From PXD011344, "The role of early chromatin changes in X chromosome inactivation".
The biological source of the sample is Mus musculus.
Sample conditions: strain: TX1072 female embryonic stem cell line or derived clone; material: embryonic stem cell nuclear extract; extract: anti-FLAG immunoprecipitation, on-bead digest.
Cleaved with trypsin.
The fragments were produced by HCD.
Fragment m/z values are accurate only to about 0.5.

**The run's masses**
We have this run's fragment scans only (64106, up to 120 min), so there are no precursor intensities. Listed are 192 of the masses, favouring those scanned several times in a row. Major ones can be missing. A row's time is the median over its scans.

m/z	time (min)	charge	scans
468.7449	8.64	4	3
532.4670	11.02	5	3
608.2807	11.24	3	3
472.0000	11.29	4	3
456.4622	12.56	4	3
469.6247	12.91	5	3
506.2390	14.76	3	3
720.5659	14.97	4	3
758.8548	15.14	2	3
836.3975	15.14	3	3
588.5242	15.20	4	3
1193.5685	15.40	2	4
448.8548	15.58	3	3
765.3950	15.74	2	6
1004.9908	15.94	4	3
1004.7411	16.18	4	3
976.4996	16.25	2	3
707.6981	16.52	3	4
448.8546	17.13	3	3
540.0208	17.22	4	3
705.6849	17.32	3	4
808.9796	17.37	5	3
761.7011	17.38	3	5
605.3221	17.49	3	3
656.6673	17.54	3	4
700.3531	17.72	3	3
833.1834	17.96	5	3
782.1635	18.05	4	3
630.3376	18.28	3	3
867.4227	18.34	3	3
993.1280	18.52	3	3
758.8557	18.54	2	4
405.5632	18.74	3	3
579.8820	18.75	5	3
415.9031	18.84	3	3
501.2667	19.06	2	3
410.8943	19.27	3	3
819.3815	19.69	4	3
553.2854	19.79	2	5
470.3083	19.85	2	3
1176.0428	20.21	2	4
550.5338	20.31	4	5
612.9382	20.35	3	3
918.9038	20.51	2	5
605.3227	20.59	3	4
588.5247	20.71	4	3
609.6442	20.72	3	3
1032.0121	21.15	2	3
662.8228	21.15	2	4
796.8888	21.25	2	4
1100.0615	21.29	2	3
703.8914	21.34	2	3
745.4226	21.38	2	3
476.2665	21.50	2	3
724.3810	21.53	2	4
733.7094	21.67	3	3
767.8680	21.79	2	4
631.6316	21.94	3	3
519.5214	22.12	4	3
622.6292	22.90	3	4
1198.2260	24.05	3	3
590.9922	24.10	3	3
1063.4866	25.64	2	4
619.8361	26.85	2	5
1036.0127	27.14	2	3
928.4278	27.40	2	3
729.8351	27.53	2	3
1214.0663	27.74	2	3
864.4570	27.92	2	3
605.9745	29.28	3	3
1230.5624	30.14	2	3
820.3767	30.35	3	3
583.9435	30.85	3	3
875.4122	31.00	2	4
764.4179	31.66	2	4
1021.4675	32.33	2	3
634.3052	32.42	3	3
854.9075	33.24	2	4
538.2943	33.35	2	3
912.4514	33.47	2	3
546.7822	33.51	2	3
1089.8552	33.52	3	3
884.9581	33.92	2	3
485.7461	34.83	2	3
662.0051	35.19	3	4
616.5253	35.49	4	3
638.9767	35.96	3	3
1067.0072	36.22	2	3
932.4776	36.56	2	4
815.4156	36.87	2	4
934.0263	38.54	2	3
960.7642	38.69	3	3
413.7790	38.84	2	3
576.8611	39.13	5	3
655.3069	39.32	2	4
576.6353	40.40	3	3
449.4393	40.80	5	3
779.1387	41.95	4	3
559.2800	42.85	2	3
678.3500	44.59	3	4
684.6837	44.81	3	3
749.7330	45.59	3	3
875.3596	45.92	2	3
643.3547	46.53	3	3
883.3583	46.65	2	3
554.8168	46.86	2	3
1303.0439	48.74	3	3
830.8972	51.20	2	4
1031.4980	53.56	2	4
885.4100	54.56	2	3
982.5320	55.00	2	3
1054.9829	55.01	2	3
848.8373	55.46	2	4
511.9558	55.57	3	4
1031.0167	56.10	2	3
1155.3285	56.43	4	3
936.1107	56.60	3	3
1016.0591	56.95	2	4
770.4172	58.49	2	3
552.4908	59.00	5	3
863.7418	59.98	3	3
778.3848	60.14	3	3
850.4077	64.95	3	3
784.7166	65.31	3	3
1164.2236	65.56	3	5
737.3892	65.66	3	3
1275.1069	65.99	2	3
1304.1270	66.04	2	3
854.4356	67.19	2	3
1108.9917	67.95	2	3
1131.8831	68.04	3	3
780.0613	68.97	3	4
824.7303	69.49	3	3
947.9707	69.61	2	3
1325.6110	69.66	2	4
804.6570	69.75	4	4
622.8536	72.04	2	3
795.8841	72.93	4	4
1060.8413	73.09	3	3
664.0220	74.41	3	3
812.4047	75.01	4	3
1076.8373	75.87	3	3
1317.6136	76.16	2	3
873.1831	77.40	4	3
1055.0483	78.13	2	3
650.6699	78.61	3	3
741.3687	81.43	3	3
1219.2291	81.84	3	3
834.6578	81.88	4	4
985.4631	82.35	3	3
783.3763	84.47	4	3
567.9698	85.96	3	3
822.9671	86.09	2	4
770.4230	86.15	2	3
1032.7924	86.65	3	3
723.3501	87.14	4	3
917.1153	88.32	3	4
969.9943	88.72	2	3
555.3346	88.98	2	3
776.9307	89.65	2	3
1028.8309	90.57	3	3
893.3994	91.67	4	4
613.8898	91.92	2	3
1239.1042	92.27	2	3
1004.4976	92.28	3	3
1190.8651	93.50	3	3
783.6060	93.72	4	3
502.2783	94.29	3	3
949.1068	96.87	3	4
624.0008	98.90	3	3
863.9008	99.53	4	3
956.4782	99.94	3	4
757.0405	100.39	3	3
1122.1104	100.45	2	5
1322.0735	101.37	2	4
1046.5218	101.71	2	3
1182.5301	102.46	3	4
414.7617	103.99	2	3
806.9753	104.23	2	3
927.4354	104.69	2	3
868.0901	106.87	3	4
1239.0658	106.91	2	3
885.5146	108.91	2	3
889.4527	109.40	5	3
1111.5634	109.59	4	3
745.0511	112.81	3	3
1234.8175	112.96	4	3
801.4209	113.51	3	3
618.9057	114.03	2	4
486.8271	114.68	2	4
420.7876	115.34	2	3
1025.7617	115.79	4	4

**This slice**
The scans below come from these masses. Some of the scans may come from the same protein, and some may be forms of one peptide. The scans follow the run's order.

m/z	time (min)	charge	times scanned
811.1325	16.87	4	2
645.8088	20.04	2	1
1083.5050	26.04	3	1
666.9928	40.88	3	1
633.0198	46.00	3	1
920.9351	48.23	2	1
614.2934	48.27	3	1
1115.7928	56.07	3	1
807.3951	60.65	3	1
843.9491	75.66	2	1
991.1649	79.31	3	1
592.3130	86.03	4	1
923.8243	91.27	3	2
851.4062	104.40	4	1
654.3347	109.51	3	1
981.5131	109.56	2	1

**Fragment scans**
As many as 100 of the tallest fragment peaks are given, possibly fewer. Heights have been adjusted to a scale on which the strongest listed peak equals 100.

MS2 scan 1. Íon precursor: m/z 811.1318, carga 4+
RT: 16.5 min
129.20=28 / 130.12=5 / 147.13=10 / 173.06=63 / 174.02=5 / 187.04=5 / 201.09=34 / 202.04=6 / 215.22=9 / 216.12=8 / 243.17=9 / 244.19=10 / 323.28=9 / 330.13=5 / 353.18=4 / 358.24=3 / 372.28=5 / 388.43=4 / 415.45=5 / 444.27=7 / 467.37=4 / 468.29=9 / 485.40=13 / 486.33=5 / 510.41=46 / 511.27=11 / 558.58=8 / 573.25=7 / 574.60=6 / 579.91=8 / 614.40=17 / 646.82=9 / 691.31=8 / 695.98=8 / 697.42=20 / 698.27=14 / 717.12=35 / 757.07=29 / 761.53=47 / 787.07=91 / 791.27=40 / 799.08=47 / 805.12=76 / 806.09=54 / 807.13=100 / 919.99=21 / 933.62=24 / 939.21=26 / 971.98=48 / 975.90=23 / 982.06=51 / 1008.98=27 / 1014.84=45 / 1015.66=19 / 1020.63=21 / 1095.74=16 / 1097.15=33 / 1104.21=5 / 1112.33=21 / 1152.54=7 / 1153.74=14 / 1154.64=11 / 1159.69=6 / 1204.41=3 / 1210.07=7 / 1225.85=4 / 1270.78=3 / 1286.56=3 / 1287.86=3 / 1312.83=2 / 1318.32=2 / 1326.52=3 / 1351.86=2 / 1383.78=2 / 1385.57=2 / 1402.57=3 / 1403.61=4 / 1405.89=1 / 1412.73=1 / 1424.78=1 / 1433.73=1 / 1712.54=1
Fragment assignments: no ion series assigned
Rank 1: no reliable match

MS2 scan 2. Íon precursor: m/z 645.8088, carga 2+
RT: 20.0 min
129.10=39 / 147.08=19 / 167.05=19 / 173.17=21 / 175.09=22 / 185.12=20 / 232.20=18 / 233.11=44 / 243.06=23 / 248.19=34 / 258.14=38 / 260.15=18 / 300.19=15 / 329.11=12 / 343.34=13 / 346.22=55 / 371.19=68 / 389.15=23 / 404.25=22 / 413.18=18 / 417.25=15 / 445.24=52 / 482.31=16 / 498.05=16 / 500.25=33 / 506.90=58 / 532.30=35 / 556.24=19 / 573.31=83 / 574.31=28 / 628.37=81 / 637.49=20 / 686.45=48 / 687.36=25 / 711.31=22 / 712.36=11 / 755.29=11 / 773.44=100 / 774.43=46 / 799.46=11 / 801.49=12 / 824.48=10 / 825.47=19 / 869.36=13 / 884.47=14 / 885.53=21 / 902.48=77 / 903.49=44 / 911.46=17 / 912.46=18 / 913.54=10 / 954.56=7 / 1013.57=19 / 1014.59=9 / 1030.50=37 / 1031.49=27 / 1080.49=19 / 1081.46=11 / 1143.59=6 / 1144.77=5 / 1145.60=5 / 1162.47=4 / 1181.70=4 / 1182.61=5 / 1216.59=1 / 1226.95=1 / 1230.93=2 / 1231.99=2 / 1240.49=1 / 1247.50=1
Fragment assignments:
773.44: y7
573.31: y5
902.48: y8
371.19: b3-H2O
346.22: y3
445.24: y4
686.45: y6
774.43: y7 iso1
233.11: a2
903.49: y8 iso1
1030.50: y9
500.25: b4-H2O
574.31: y5 iso1
1031.49: y9 iso1
687.36: y6 iso1
243.06: b2-H2O
389.15: b3
175.09: y1
885.53: y8-NH3
1013.57: y9-NH3
232.20: y2
884.47: y8-H2O
329.11: y3-NH3
1014.59: y9-NH3 iso1
1143.59: y10-H2O
Rank 1: EMQESIQVNGR
Estimated confidence: 0.99
Other possibilities: -
From: Axin-1 (Axin1, O35625)

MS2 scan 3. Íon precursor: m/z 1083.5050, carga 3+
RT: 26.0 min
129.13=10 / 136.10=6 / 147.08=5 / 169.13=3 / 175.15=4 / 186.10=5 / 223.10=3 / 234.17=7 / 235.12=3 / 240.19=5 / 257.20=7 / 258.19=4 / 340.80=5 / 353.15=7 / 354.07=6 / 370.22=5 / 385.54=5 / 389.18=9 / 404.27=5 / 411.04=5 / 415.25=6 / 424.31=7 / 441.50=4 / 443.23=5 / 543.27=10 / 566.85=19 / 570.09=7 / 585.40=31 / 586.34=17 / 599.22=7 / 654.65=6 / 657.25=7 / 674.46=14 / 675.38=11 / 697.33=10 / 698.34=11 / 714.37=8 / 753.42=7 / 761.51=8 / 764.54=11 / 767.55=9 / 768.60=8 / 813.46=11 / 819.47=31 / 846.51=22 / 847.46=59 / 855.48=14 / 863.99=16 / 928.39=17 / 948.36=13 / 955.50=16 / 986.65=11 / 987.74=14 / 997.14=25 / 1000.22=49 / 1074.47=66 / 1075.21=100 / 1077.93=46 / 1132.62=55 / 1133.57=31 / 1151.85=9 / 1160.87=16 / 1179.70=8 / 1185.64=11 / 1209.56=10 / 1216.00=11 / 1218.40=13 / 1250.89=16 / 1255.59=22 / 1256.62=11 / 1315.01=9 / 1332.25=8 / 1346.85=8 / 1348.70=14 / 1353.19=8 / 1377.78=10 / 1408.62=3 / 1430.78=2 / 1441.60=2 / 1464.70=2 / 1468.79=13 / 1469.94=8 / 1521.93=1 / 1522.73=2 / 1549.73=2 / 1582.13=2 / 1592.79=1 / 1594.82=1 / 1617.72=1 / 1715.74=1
Fragment assignments:
1075.21: y22^2
1132.62: y10
585.40: y5
819.47: y7
1133.57: y10 iso1
997.14: y20^2
1255.59: b14
566.85: y10^2
928.39: b10
1160.87: y24^2
955.50: b22-H2O^2
863.99: b19^2
1218.40: y25^2
813.46: b9
1256.62: b14 iso1
764.54: b17^2
698.34: y21^3
697.33: b8-NH3
129.13: y1-H2O
1209.56: y25-NH3^2 or y25-H2O^2
543.27: b6
1377.78: y13
389.18: y3
761.51: y15^2
714.37: b8
1353.19: y28^2
1332.25: b29^2
657.25: b7
147.08: y1
1464.70: y14
1592.79: y16
Rank 1: GSGFGHNGVDGNGVGQSQAGSGSTPSEPHPVLEK isolated at M+1
Estimated confidence: 0.80
Other possibilities: GSGFGHNGVDGN[Deamidated]GVGQSQAGSGSTPSEPHPVLEK (prob. 0.05)
From: YTH domain-containing family protein 2 (Ythdf2, Q91YT7)

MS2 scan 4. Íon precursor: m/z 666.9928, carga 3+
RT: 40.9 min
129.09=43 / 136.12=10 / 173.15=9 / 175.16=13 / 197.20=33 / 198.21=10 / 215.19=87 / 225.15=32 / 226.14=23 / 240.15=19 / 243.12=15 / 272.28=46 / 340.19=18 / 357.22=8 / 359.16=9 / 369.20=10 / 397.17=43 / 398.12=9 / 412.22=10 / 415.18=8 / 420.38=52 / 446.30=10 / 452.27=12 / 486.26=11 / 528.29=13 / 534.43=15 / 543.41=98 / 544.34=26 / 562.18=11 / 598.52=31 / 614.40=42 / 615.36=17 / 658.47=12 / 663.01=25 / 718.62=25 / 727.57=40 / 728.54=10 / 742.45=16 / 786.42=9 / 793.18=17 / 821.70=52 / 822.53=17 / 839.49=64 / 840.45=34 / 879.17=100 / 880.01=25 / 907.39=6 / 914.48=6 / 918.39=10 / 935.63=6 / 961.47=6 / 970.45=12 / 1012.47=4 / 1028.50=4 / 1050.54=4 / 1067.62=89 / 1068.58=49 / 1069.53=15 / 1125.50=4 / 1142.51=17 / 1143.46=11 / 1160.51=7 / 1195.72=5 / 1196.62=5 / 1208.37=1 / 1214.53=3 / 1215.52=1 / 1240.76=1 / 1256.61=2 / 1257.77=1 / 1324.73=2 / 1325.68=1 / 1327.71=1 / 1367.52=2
Fragment assignments:
879.17: y16^2
543.41: y5
1067.62: y10
215.19: a2
839.49: y8
821.70: y15^2
420.38: y8^2
1068.58: y10 iso1
272.28: y5^2
397.17: b4-H2O
614.40: y6
727.57: y13^2
840.45: y8 iso1
225.15: b2-H2O
598.52: y11^2
544.34: y5 iso1
718.62: y13-H2O^2
663.01: y12^2
340.19: b3-H2O
1142.51: b10-H2O
615.36: y6 iso1
793.18: y14^2
742.45: y7
243.12: b2
534.43: y10^2
528.29: b5-H2O
175.16: y1
970.45: y9
486.26: y9^2
1143.46: b10-H2O iso1
446.30: y4
398.12: b4-H2O iso1
786.42: b7-H2O
415.18: b4
1160.51: b10
935.63: y17^2
914.48: b8-H2O
1195.72: y11
1050.54: y10-NH3
1012.47: b9-NH3
1324.73: y12
1325.68: y12 iso1
Rank 1: ELDGMEEKPMPQAPGTLR
Estimated confidence: 0.99
Other possibilities: -
From: Unconventional myosin-XIX (Myo19, Q5SV80)

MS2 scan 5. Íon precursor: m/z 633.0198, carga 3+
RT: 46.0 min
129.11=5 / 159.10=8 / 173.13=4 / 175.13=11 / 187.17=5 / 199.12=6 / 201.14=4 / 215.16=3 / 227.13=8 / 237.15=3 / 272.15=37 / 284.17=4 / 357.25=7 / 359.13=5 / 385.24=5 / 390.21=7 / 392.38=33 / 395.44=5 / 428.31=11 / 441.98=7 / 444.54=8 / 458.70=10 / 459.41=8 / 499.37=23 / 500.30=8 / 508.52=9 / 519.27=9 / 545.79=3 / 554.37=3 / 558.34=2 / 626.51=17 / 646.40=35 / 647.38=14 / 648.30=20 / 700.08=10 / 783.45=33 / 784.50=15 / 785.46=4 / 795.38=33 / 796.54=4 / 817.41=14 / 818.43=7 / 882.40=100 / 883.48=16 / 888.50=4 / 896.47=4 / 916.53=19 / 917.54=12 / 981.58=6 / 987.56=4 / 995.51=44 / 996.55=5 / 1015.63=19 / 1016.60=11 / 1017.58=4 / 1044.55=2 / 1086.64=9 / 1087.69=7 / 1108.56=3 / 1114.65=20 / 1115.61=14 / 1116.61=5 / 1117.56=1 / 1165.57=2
Fragment assignments:
882.40: y8
646.40: y6
783.45: y7
392.38: y7^2
499.37: y5
1114.65: b10
916.53: b8
1015.63: b9
626.51: b11^2
883.48: y8 iso1
784.50: y7 iso1
647.38: y6 iso1
1115.61: b10 iso1
817.41: b7
917.54: b8 iso1
175.13: y1
1016.60: b9 iso1
428.31: y4
700.08: b12^2
458.70: b8^2
508.52: b9^2
500.30: y5 iso1
441.98: y8^2
818.43: b7 iso1
357.25: b3
981.58: y9
173.13: a2
201.14: b2
Rank 1: LSREPSFVVVHFAGPVR
Estimated confidence: 0.99
Other possibilities: -
From: Unconventional myosin-XIX (Myo19, Q5SV80)

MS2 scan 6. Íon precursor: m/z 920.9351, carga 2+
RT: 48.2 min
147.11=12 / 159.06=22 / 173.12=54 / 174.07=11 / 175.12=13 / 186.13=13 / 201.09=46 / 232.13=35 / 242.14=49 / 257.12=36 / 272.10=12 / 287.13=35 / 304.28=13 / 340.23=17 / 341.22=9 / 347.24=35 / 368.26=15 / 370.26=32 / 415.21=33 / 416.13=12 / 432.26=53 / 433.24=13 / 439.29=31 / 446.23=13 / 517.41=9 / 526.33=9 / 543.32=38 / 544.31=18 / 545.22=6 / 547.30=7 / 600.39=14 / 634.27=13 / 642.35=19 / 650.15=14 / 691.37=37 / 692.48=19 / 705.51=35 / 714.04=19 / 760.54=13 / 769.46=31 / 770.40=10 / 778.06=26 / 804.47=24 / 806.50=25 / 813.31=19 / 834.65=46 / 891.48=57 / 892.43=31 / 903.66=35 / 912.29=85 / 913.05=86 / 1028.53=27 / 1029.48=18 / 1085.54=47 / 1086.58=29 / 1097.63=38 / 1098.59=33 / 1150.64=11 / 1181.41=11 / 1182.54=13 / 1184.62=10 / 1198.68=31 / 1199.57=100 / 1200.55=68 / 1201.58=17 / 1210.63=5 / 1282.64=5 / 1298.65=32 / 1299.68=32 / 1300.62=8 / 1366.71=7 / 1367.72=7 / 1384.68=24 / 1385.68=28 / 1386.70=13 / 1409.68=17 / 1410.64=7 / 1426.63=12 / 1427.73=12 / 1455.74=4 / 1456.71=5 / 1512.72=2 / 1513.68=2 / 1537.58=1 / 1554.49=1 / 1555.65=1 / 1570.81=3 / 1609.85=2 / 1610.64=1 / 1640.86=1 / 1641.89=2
Fragment assignments:
1199.57: y12
912.29: p-H2O^2
1200.55: y12 iso1
891.48: y9
432.26: y4
1085.54: y11
834.65: y16^2
543.32: b4
691.37: y7
705.51: b13^2
232.13: y2
287.13: b2
415.21: b3
1299.68: y13 iso1
1298.65: y13
892.43: y9 iso1
1086.58: y11 iso1
1028.53: y10
778.06: y15^2
804.47: y8
714.04: y14^2
692.48: y7 iso1
642.35: b5
813.31: b7
544.31: b4 iso1
1029.48: y10 iso1
1409.68: b13
600.39: y12^2
650.15: y13^2
446.23: y9^2
1182.54: y12-NH3
634.27: y6
433.24: y4 iso1
175.12: y1
416.13: b3 iso1
1426.63: y14
1427.73: y14 iso1
1150.64: b10
174.07: b1
526.33: b4-NH3
1410.64: b13 iso1
547.30: y5
1609.85: b15
Rank 1: [Acetyl]-MLQQVNGHSLGSDAEGR
Estimated confidence: 0.99
Other possibilities: -
From: Unconventional myosin-XIX (Myo19, Q5SV80)

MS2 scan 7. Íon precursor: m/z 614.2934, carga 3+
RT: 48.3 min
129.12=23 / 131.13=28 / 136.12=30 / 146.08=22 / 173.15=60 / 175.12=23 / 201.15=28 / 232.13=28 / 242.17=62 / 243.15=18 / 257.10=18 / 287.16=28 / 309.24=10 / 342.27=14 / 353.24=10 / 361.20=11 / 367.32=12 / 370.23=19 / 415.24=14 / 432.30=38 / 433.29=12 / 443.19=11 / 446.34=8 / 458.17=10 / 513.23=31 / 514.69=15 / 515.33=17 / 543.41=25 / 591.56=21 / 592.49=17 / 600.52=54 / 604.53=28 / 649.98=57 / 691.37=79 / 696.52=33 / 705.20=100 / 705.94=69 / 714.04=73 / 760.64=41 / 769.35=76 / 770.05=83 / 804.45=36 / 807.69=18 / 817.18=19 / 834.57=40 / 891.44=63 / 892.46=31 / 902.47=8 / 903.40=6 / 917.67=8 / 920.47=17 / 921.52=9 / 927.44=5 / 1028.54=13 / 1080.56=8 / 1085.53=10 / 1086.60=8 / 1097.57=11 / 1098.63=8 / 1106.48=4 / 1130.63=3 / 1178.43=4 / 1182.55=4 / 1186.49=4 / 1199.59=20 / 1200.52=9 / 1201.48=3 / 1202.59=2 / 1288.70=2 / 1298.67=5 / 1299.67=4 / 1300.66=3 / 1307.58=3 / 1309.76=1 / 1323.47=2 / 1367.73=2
Same neutral mass as scan 6, at another charge and at about the same time. Shared peaks include scan 6's y10, y11, y12, y12^2, y13, y13^2, y14^2 and y16^2.
Fragment assignments:
691.37: y7
714.04: y14^2
891.44: y9
649.98: y13^2
600.52: y12^2
834.57: y16^2
432.30: y4
804.45: y8
696.52: b13-H2O^2
892.46: y9 iso1
287.16: b2
604.53: b11^2
232.13: y2
543.41: y11^2 or b4
175.12: y1
146.08: a1
591.56: y12-H2O^2
1199.59: y12
514.69: y10^2
415.24: b3
1028.54: y10
433.29: y4 iso1
361.20: y3
1085.53: y11
1200.52: y12 iso1
446.34: y9^2
1086.60: y11 iso1
1298.67: y13
1182.55: y12-NH3
1299.67: y13 iso1
Rank 1: [Acetyl]-MLQQVNGHSLGSDAEGR
Estimated confidence: 0.99
Other possibilities: -
From: Unconventional myosin-XIX (Myo19, Q5SV80)

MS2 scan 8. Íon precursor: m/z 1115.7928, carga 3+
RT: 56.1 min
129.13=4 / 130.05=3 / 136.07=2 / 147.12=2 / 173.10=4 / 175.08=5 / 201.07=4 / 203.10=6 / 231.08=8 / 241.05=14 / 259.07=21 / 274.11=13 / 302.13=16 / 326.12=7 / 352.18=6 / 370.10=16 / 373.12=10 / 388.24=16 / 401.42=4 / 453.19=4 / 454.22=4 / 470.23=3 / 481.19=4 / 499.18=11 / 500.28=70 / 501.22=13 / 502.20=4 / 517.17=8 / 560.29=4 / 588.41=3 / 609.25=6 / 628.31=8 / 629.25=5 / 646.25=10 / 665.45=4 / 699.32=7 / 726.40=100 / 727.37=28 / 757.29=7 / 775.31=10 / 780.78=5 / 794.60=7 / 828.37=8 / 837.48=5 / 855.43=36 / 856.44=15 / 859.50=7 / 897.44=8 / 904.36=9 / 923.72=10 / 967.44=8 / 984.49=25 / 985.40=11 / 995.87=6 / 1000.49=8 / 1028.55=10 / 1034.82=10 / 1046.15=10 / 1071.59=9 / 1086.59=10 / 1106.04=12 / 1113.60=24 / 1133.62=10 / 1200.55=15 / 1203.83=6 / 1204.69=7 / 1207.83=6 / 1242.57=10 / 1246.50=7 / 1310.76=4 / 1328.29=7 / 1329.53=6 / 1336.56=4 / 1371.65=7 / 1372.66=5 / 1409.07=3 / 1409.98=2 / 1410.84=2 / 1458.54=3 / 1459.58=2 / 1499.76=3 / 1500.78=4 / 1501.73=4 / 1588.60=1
Fragment assignments:
726.40: y6
500.28: y4
855.43: y7
727.37: y6 iso1
984.49: y8
1113.60: y9
302.13: b3
856.44: y7 iso1
1200.55: b12
501.22: y4 iso1
274.11: y2 or a3
985.40: y8 iso1
373.12: b4
923.72: b17^2
1242.57: y10
1071.59: b11
1000.49: b10
897.44: b9
967.44: y8-NH3
1371.65: y11
837.48: y7-H2O
1372.66: y11 iso1
665.45: b13^2
1310.76: b23^2
173.10: b2
1500.78: y12
1501.73: y12 iso1
470.23: b5
1458.54: b14
1459.58: b14 iso1
Rank 1: DGEAPLDKACAEEEEEEEEEEEEPEPERV
Estimated confidence: 0.99
Other possibilities: -
From: Methyl-CpG-binding domain protein 3 (Mbd3, Q9Z2D8)

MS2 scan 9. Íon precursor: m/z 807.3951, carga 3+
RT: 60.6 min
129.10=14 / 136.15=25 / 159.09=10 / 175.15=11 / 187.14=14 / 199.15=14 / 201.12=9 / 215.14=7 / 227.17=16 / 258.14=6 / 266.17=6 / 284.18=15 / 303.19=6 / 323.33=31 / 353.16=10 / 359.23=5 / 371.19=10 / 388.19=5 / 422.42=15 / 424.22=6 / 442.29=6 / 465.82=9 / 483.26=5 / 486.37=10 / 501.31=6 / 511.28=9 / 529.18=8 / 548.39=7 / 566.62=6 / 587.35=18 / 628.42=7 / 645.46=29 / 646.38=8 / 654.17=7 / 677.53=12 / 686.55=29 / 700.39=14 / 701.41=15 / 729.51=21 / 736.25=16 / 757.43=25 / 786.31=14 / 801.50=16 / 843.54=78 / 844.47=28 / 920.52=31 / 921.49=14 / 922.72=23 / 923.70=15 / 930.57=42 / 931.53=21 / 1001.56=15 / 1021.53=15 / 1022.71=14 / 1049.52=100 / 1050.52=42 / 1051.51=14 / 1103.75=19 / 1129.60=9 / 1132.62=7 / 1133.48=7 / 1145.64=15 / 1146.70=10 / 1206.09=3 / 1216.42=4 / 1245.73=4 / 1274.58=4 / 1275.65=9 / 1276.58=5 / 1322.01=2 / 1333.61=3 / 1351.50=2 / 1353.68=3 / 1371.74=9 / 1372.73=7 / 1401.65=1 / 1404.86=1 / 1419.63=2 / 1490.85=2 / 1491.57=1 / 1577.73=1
Fragment assignments:
1049.52: b9
843.54: y7
930.57: y8
1050.52: b9 iso1
323.33: y5^2
920.52: b8
645.46: y5
686.55: y13^2
844.47: y7 iso1
757.43: b7
136.15: imm. Y
729.51: y6-NH3 or a7
931.53: y8 iso1
587.35: b5
801.50: p-H2O^3
227.17: b2-NH3
1145.64: y11
422.42: y7^2
701.41: b13-H2O^2
1001.56: y9
1021.53: a9
921.49: b8 iso1
700.39: b6
129.10: a1
677.53: y13-H2O^2
175.15: y1
1146.70: y11 iso1
1129.60: b10-NH3
465.82: y8^2
1275.65: b11
1371.74: y13
646.38: y5 iso1
628.42: y5-NH3
548.39: y4
1132.62: y21^2
1372.73: y13 iso1
501.31: y9^2
1276.58: b11 iso1
359.23: b3
1274.58: y12
1353.68: y13-H2O
1419.63: b13
1490.85: b14
1577.73: b15
1401.65: b13-H2O
Rank 1: RSDLDLGYEPEGSASPTPPYLR
Estimated confidence: 0.99
Other possibilities: -
From: Axin-1 (Axin1, O35625)

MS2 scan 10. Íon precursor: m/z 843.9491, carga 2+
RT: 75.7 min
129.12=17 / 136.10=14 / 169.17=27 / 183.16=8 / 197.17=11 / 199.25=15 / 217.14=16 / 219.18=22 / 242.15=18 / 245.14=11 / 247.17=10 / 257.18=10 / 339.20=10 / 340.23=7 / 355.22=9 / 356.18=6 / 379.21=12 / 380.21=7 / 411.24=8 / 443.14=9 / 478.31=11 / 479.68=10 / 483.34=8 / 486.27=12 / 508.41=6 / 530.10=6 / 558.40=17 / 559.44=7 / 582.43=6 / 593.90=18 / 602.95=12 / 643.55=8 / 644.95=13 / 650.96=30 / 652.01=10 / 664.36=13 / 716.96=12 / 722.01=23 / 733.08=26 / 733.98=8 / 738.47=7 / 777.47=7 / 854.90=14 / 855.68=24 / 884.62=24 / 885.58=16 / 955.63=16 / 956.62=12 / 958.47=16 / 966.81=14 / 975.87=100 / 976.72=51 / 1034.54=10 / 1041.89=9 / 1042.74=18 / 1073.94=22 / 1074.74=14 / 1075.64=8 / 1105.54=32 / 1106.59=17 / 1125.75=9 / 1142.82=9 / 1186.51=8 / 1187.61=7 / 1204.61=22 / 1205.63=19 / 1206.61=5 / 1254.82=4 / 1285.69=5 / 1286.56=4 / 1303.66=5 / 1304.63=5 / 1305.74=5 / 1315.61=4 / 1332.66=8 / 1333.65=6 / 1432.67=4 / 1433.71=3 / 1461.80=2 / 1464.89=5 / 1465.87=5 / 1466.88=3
Fragment assignments:
1105.54: y9
1204.61: y10
1205.63: y10 iso1
129.12: y1-H2O
1106.59: y9 iso1
199.25: a2
664.36: y5
379.21: y3
602.95: y10^2
478.31: y4
1034.54: y8
355.22: b3
483.34: b4
1332.66: y11
1186.51: y10-H2O
777.47: y6
582.43: b5
1333.65: y11 iso1
1315.61: y11-NH3
Rank 1: LIQQVAQEIWVCEK
Estimated confidence: 0.99
Other possibilities: -
From: ATP-binding cassette sub-family F member 2 (Abcf2, Q99LE6)

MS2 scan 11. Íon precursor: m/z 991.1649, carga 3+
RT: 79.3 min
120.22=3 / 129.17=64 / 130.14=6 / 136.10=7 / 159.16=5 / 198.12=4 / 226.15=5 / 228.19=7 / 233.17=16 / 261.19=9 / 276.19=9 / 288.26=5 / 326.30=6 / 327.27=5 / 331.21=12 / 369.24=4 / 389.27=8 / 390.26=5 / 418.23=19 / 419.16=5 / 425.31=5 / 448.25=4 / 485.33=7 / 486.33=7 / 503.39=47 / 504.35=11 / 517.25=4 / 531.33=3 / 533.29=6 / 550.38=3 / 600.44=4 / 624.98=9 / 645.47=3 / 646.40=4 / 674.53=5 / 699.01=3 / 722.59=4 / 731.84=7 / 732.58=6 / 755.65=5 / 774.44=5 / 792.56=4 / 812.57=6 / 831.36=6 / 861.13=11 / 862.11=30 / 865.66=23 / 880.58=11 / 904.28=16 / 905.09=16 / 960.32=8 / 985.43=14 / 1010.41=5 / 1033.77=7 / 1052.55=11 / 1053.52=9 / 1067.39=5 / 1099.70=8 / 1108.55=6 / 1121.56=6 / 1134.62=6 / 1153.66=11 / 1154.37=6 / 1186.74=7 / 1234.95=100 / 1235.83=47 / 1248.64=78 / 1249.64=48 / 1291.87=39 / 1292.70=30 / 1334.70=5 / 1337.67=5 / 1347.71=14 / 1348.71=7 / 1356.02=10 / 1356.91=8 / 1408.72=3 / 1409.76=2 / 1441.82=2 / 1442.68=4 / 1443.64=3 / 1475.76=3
Fragment assignments:
1234.95: b23^2
129.17: y1-H2O
1291.87: y11
905.09: b25^3
1347.71: b25-H2O^2
985.43: p-H2O^3
389.27: y3
831.36: b8
812.57: b15^2
159.16: imm. W
288.26: y5^2
755.65: b14^2
646.40: y11^2
Rank 1: NGSETQTLVTLHNNNGTKISTWADEIK
Estimated confidence: 0.90
Other possibilities: -
From: Hepatitis A virus cellular receptor 2 homolog (Havcr2, Q8VIM0)

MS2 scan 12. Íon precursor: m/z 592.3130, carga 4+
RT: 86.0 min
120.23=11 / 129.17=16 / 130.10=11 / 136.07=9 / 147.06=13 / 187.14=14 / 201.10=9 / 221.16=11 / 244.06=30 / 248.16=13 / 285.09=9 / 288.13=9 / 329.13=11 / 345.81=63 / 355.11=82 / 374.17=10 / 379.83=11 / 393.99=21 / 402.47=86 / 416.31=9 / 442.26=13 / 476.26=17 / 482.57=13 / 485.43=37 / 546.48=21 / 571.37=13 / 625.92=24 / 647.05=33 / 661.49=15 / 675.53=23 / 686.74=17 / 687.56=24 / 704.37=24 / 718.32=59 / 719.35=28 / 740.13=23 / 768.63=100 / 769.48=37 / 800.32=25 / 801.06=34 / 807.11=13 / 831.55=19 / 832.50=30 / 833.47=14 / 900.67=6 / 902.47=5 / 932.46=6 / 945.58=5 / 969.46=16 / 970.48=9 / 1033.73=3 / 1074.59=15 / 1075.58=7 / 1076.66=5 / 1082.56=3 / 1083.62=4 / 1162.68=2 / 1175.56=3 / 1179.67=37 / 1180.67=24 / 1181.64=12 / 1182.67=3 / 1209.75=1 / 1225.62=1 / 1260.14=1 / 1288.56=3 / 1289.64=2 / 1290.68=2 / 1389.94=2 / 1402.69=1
Fragment assignments:
768.63: y14^2
718.32: b6
485.43: y8^2
1179.67: y10
647.05: y11^2
832.50: y7
719.35: b6 iso1
704.37: y6
1180.67: y10 iso1
740.13: y13^2
393.99: y10^3
831.55: b7
476.26: y4
129.17: y1-H2O
969.46: y8
1074.59: b10
833.47: y7 iso1
248.16: y2
571.37: b5
147.06: y1
442.26: b4
120.23: imm. F
416.31: b7^2
970.48: y8 iso1
1075.58: b10 iso1
945.58: b9
1082.56: y9
1162.68: y10-NH3
Rank 1: GDLREFLGGEIPLHQLDDLTK
Estimated confidence: 0.99
Other possibilities: -
From: Unconventional myosin-XIX (Myo19, Q5SV80)

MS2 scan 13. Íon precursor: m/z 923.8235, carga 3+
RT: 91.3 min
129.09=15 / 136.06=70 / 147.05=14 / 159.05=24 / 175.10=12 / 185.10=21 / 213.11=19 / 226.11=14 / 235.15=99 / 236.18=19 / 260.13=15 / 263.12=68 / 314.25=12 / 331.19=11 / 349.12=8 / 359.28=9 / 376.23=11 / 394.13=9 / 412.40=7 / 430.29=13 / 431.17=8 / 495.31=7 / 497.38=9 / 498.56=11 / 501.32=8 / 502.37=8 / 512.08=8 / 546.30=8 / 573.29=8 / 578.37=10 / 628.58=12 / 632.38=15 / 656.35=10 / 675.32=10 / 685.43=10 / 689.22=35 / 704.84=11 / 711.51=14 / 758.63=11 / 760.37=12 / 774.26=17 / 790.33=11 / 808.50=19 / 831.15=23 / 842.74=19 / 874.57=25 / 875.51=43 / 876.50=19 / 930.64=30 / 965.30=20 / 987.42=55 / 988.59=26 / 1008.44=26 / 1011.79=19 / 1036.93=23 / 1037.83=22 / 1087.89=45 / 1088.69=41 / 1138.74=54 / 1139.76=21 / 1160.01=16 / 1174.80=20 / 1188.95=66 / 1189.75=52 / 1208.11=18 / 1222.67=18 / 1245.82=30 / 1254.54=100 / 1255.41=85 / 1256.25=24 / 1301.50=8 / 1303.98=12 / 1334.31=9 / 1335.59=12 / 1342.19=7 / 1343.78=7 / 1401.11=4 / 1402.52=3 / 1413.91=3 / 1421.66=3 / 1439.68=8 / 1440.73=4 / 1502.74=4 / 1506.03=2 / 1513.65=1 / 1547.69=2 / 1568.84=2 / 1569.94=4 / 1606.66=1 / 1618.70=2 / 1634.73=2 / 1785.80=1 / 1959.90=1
Fragment assignments:
1254.54: y23^2
235.15: a2
136.06: imm. Y
263.12: b2
1188.95: y22^2
987.42: y9
1087.89: y20^2
988.59: y9 iso1
874.57: y8
1036.93: y19^2
842.74: b15^2
260.13: y2
632.38: y6
129.09: y1-H2O
147.05: y1
430.29: y4
760.37: y7
1303.98: y24^2
376.23: b3-H2O
704.84: b12-H2O^2
790.33: b14-NH3^2 or b14-H2O^2
578.37: b5-H2O or y11-H2O^2
394.13: b3
359.28: y3
412.40: y4-H2O
495.31: b4
1343.78: y13
Rank 1: YVMTTTTLERTEGLSVLNQAMAVIK
Estimated confidence: 0.99
Other possibilities: -
From: Eukaryotic translation initiation factor 2 subunit 1 (Eif2s1, Q6ZWX6)

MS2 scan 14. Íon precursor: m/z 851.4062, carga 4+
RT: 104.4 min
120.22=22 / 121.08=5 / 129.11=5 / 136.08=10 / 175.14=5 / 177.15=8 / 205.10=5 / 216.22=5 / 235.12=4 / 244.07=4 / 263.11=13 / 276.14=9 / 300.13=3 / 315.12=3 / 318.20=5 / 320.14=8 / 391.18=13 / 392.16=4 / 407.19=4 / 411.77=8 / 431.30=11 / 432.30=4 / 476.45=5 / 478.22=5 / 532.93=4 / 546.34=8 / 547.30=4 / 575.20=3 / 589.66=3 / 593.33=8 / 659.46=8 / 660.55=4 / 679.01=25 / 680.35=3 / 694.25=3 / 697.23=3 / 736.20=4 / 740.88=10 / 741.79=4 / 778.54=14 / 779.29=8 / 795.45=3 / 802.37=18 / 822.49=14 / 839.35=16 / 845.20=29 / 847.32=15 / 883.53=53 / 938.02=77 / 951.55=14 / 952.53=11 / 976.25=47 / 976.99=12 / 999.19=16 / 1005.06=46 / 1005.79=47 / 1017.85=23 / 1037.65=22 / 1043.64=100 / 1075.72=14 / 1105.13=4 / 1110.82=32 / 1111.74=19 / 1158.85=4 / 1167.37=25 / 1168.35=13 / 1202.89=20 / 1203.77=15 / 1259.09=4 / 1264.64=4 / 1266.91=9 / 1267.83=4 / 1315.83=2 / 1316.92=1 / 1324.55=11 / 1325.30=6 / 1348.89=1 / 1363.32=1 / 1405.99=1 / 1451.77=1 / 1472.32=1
Fragment assignments:
1043.64: y26^3
976.25: y24^3
1005.79: b18^2
1005.06: y25^3
1110.82: y18^2
845.20: y21^3
1167.37: y19^2
679.01: y16^3
1017.85: y16^2
120.22: imm. F
1202.89: y20^2
802.37: y20^3
847.32: p-H2O^4
778.54: y19^3
822.49: y6
951.55: y7
391.18: b4
1324.55: y22^2
431.30: y3
952.53: y7 iso1
136.08: imm. Y
740.88: y18^3
1266.91: y21^2
276.14: b3
593.33: b6
546.34: y4
659.46: y5
411.77: y6^2
175.14: y1
129.11: b2
476.45: y7^2
478.22: b5
216.22: y3^2
432.30: y3 iso1
532.93: y8^2
1264.64: y10
660.55: y5 iso1
392.16: b4 iso1
547.30: y4 iso1
575.20: b6-H2O
Rank 1: AGFDSDYDQALADIRENEQSLLEYLDKQR
Estimated confidence: 0.99
Other possibilities: -
From: DNA mismatch repair protein Msh6 (Msh6, P54276)

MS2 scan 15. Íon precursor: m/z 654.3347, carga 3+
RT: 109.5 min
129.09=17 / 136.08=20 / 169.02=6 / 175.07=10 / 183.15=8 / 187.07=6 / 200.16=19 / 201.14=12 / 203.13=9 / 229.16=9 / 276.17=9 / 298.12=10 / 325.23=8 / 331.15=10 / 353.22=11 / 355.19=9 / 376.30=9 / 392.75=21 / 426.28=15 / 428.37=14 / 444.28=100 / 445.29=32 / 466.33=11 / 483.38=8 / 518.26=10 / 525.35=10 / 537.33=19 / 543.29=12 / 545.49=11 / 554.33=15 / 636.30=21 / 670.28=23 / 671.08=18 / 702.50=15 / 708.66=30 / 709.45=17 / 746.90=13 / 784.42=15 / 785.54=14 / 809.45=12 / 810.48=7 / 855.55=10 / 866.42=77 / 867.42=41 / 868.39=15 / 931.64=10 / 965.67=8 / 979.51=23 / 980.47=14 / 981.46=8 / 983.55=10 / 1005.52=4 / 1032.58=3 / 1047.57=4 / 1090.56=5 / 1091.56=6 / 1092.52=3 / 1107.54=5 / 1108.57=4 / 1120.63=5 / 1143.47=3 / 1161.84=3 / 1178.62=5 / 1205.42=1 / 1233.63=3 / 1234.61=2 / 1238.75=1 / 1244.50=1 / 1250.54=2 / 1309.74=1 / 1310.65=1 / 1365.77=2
Fragment assignments:
444.28: y4
866.42: y8
867.42: y8 iso1
445.29: y4 iso1
979.51: y9
636.30: b7
136.08: imm. Y
537.33: b6
129.09: y1-H2O
426.28: y4-H2O
554.33: y10^2
980.47: y9 iso1
809.45: y7
543.29: y5
545.49: y10-H2O^2
353.22: b4
466.33: b5
525.35: y5-H2O
276.17: y2
183.15: b2
325.23: a4
810.48: y7 iso1
1090.56: y10-NH3
1107.54: y10
1178.62: y11
1108.57: y10 iso1
Rank 1: [Gln->pyro-Glu]-QAGLLAVM[Oxidation]AQLGCYVPAEK
Estimated confidence: 0.99
Other possibilities: -
From: DNA mismatch repair protein Msh6 (Msh6, P54276)

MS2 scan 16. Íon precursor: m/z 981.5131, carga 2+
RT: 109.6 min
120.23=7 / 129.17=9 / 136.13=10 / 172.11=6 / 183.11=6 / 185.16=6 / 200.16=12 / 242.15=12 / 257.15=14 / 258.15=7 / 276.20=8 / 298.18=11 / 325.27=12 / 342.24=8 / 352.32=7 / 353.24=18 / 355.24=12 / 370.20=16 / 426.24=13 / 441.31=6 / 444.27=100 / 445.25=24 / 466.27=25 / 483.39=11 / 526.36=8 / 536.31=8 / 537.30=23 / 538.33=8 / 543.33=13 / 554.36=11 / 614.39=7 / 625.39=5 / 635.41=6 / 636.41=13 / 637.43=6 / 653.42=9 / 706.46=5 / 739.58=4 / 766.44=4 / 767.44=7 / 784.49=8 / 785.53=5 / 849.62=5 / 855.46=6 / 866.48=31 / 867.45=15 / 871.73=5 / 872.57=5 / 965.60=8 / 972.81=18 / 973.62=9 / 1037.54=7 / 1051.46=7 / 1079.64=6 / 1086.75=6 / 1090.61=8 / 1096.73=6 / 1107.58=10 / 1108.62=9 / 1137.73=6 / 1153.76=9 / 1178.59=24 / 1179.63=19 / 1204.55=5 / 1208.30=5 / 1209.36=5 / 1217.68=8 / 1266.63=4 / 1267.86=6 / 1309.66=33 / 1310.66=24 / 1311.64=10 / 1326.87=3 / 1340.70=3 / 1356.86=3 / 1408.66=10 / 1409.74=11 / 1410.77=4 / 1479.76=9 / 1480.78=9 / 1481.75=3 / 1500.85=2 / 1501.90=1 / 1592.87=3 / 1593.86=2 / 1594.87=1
Compared with scan 15, the neutral mass is about 1.03 Da heavier. Shared peaks include that scan's y2, y4, y5, y8, y10 and y11.
Fragment assignments:
444.27: y4
1309.66: y12
866.48: y8
466.27: b5-NH3
1310.66: y12 iso1
1178.59: y11
445.25: y4 iso1
537.30: b6-NH3
1179.63: y11 iso1
972.81: p-H2O^2
353.24: b4-NH3
370.20: b4
867.45: y8 iso1
257.15: b3
636.41: b7-NH3
426.24: y4-H2O
543.33: y5
200.16: b2
554.36: b6
1409.74: y13 iso1
483.39: b5
1107.58: y10
1408.66: y13
136.13: imm. Y
129.17: y1-H2O
1479.76: y14
1480.78: y14 iso1
1108.62: y10 iso1
1153.76: b12
653.42: b7
965.60: b10-H2O
276.20: y2
342.24: a4
538.33: b6-NH3 iso1
536.31: b6-H2O
1090.61: y10-NH3
784.49: b8
767.44: b8-NH3
352.32: b4-H2O
1096.73: b11
635.41: b7-H2O
855.46: b9
172.11: a2
637.43: b7-NH3 iso1
1079.64: b11-NH3
183.11: b2-NH3
625.39: a7
706.46: y6
785.53: b8 iso1
766.44: b8-H2O
1592.87: y15
1593.86: y15 iso1
1500.85: b15-H2O
Rank 1: QAGLLAVMAQLGCYVPAEK
Estimated confidence: 0.99
Other possibilities: -
From: DNA mismatch repair protein Msh6 (Msh6, P54276)

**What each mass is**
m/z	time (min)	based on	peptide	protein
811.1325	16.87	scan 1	unlabelled	-
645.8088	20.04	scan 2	EMQESIQVNGR	Axin1
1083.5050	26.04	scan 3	GSGFGHNGVDGNGVGQSQAGSGSTPSEPHPVLEK isolated at M+1 (modification uncertain)	Ythdf2
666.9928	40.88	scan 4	ELDGMEEKPMPQAPGTLR	Myo19
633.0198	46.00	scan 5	LSREPSFVVVHFAGPVR	Myo19
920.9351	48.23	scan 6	[Acetyl]-MLQQVNGHSLGSDAEGR	Myo19
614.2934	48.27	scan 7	[Acetyl]-MLQQVNGHSLGSDAEGR	Myo19
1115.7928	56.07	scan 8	DGEAPLDKACAEEEEEEEEEEEEPEPERV	Mbd3
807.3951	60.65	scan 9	RSDLDLGYEPEGSASPTPPYLR	Axin1
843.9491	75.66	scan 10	LIQQVAQEIWVCEK	Abcf2
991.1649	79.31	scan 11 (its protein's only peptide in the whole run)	NGSETQTLVTLHNNNGTKISTWADEIK	Havcr2 (rests on one peptide)
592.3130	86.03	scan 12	GDLREFLGGEIPLHQLDDLTK	Myo19
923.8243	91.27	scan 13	YVMTTTTLERTEGLSVLNQAMAVIK	Eif2s1
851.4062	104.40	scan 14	AGFDSDYDQALADIRENEQSLLEYLDKQR	Msh6
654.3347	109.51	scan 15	[Gln->pyro-Glu]-QAGLLAVM[Oxidation]AQLGCYVPAEK	Msh6
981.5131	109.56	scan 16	QAGLLAVMAQLGCYVPAEK	Msh6

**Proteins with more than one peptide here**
- Scans 2 and 9: 2 peptides of Axin-1 (Axin1, O35625). These scans cover residues 63-84 and 355-365 of its 863 residues.
- Scans 4, 5, 6, 7 and 12: 4 peptides of Unconventional myosin-XIX (Myo19, Q5SV80). These scans cover residues 1-17, 22-42, 521-537 and 831-848 of its 963 residues.
- Scans 14, 15 and 16: 2 peptides of DNA mismatch repair protein Msh6 (Msh6, P54276). These scans cover residues 928-956 and 1144-1162 of its 1358 residues.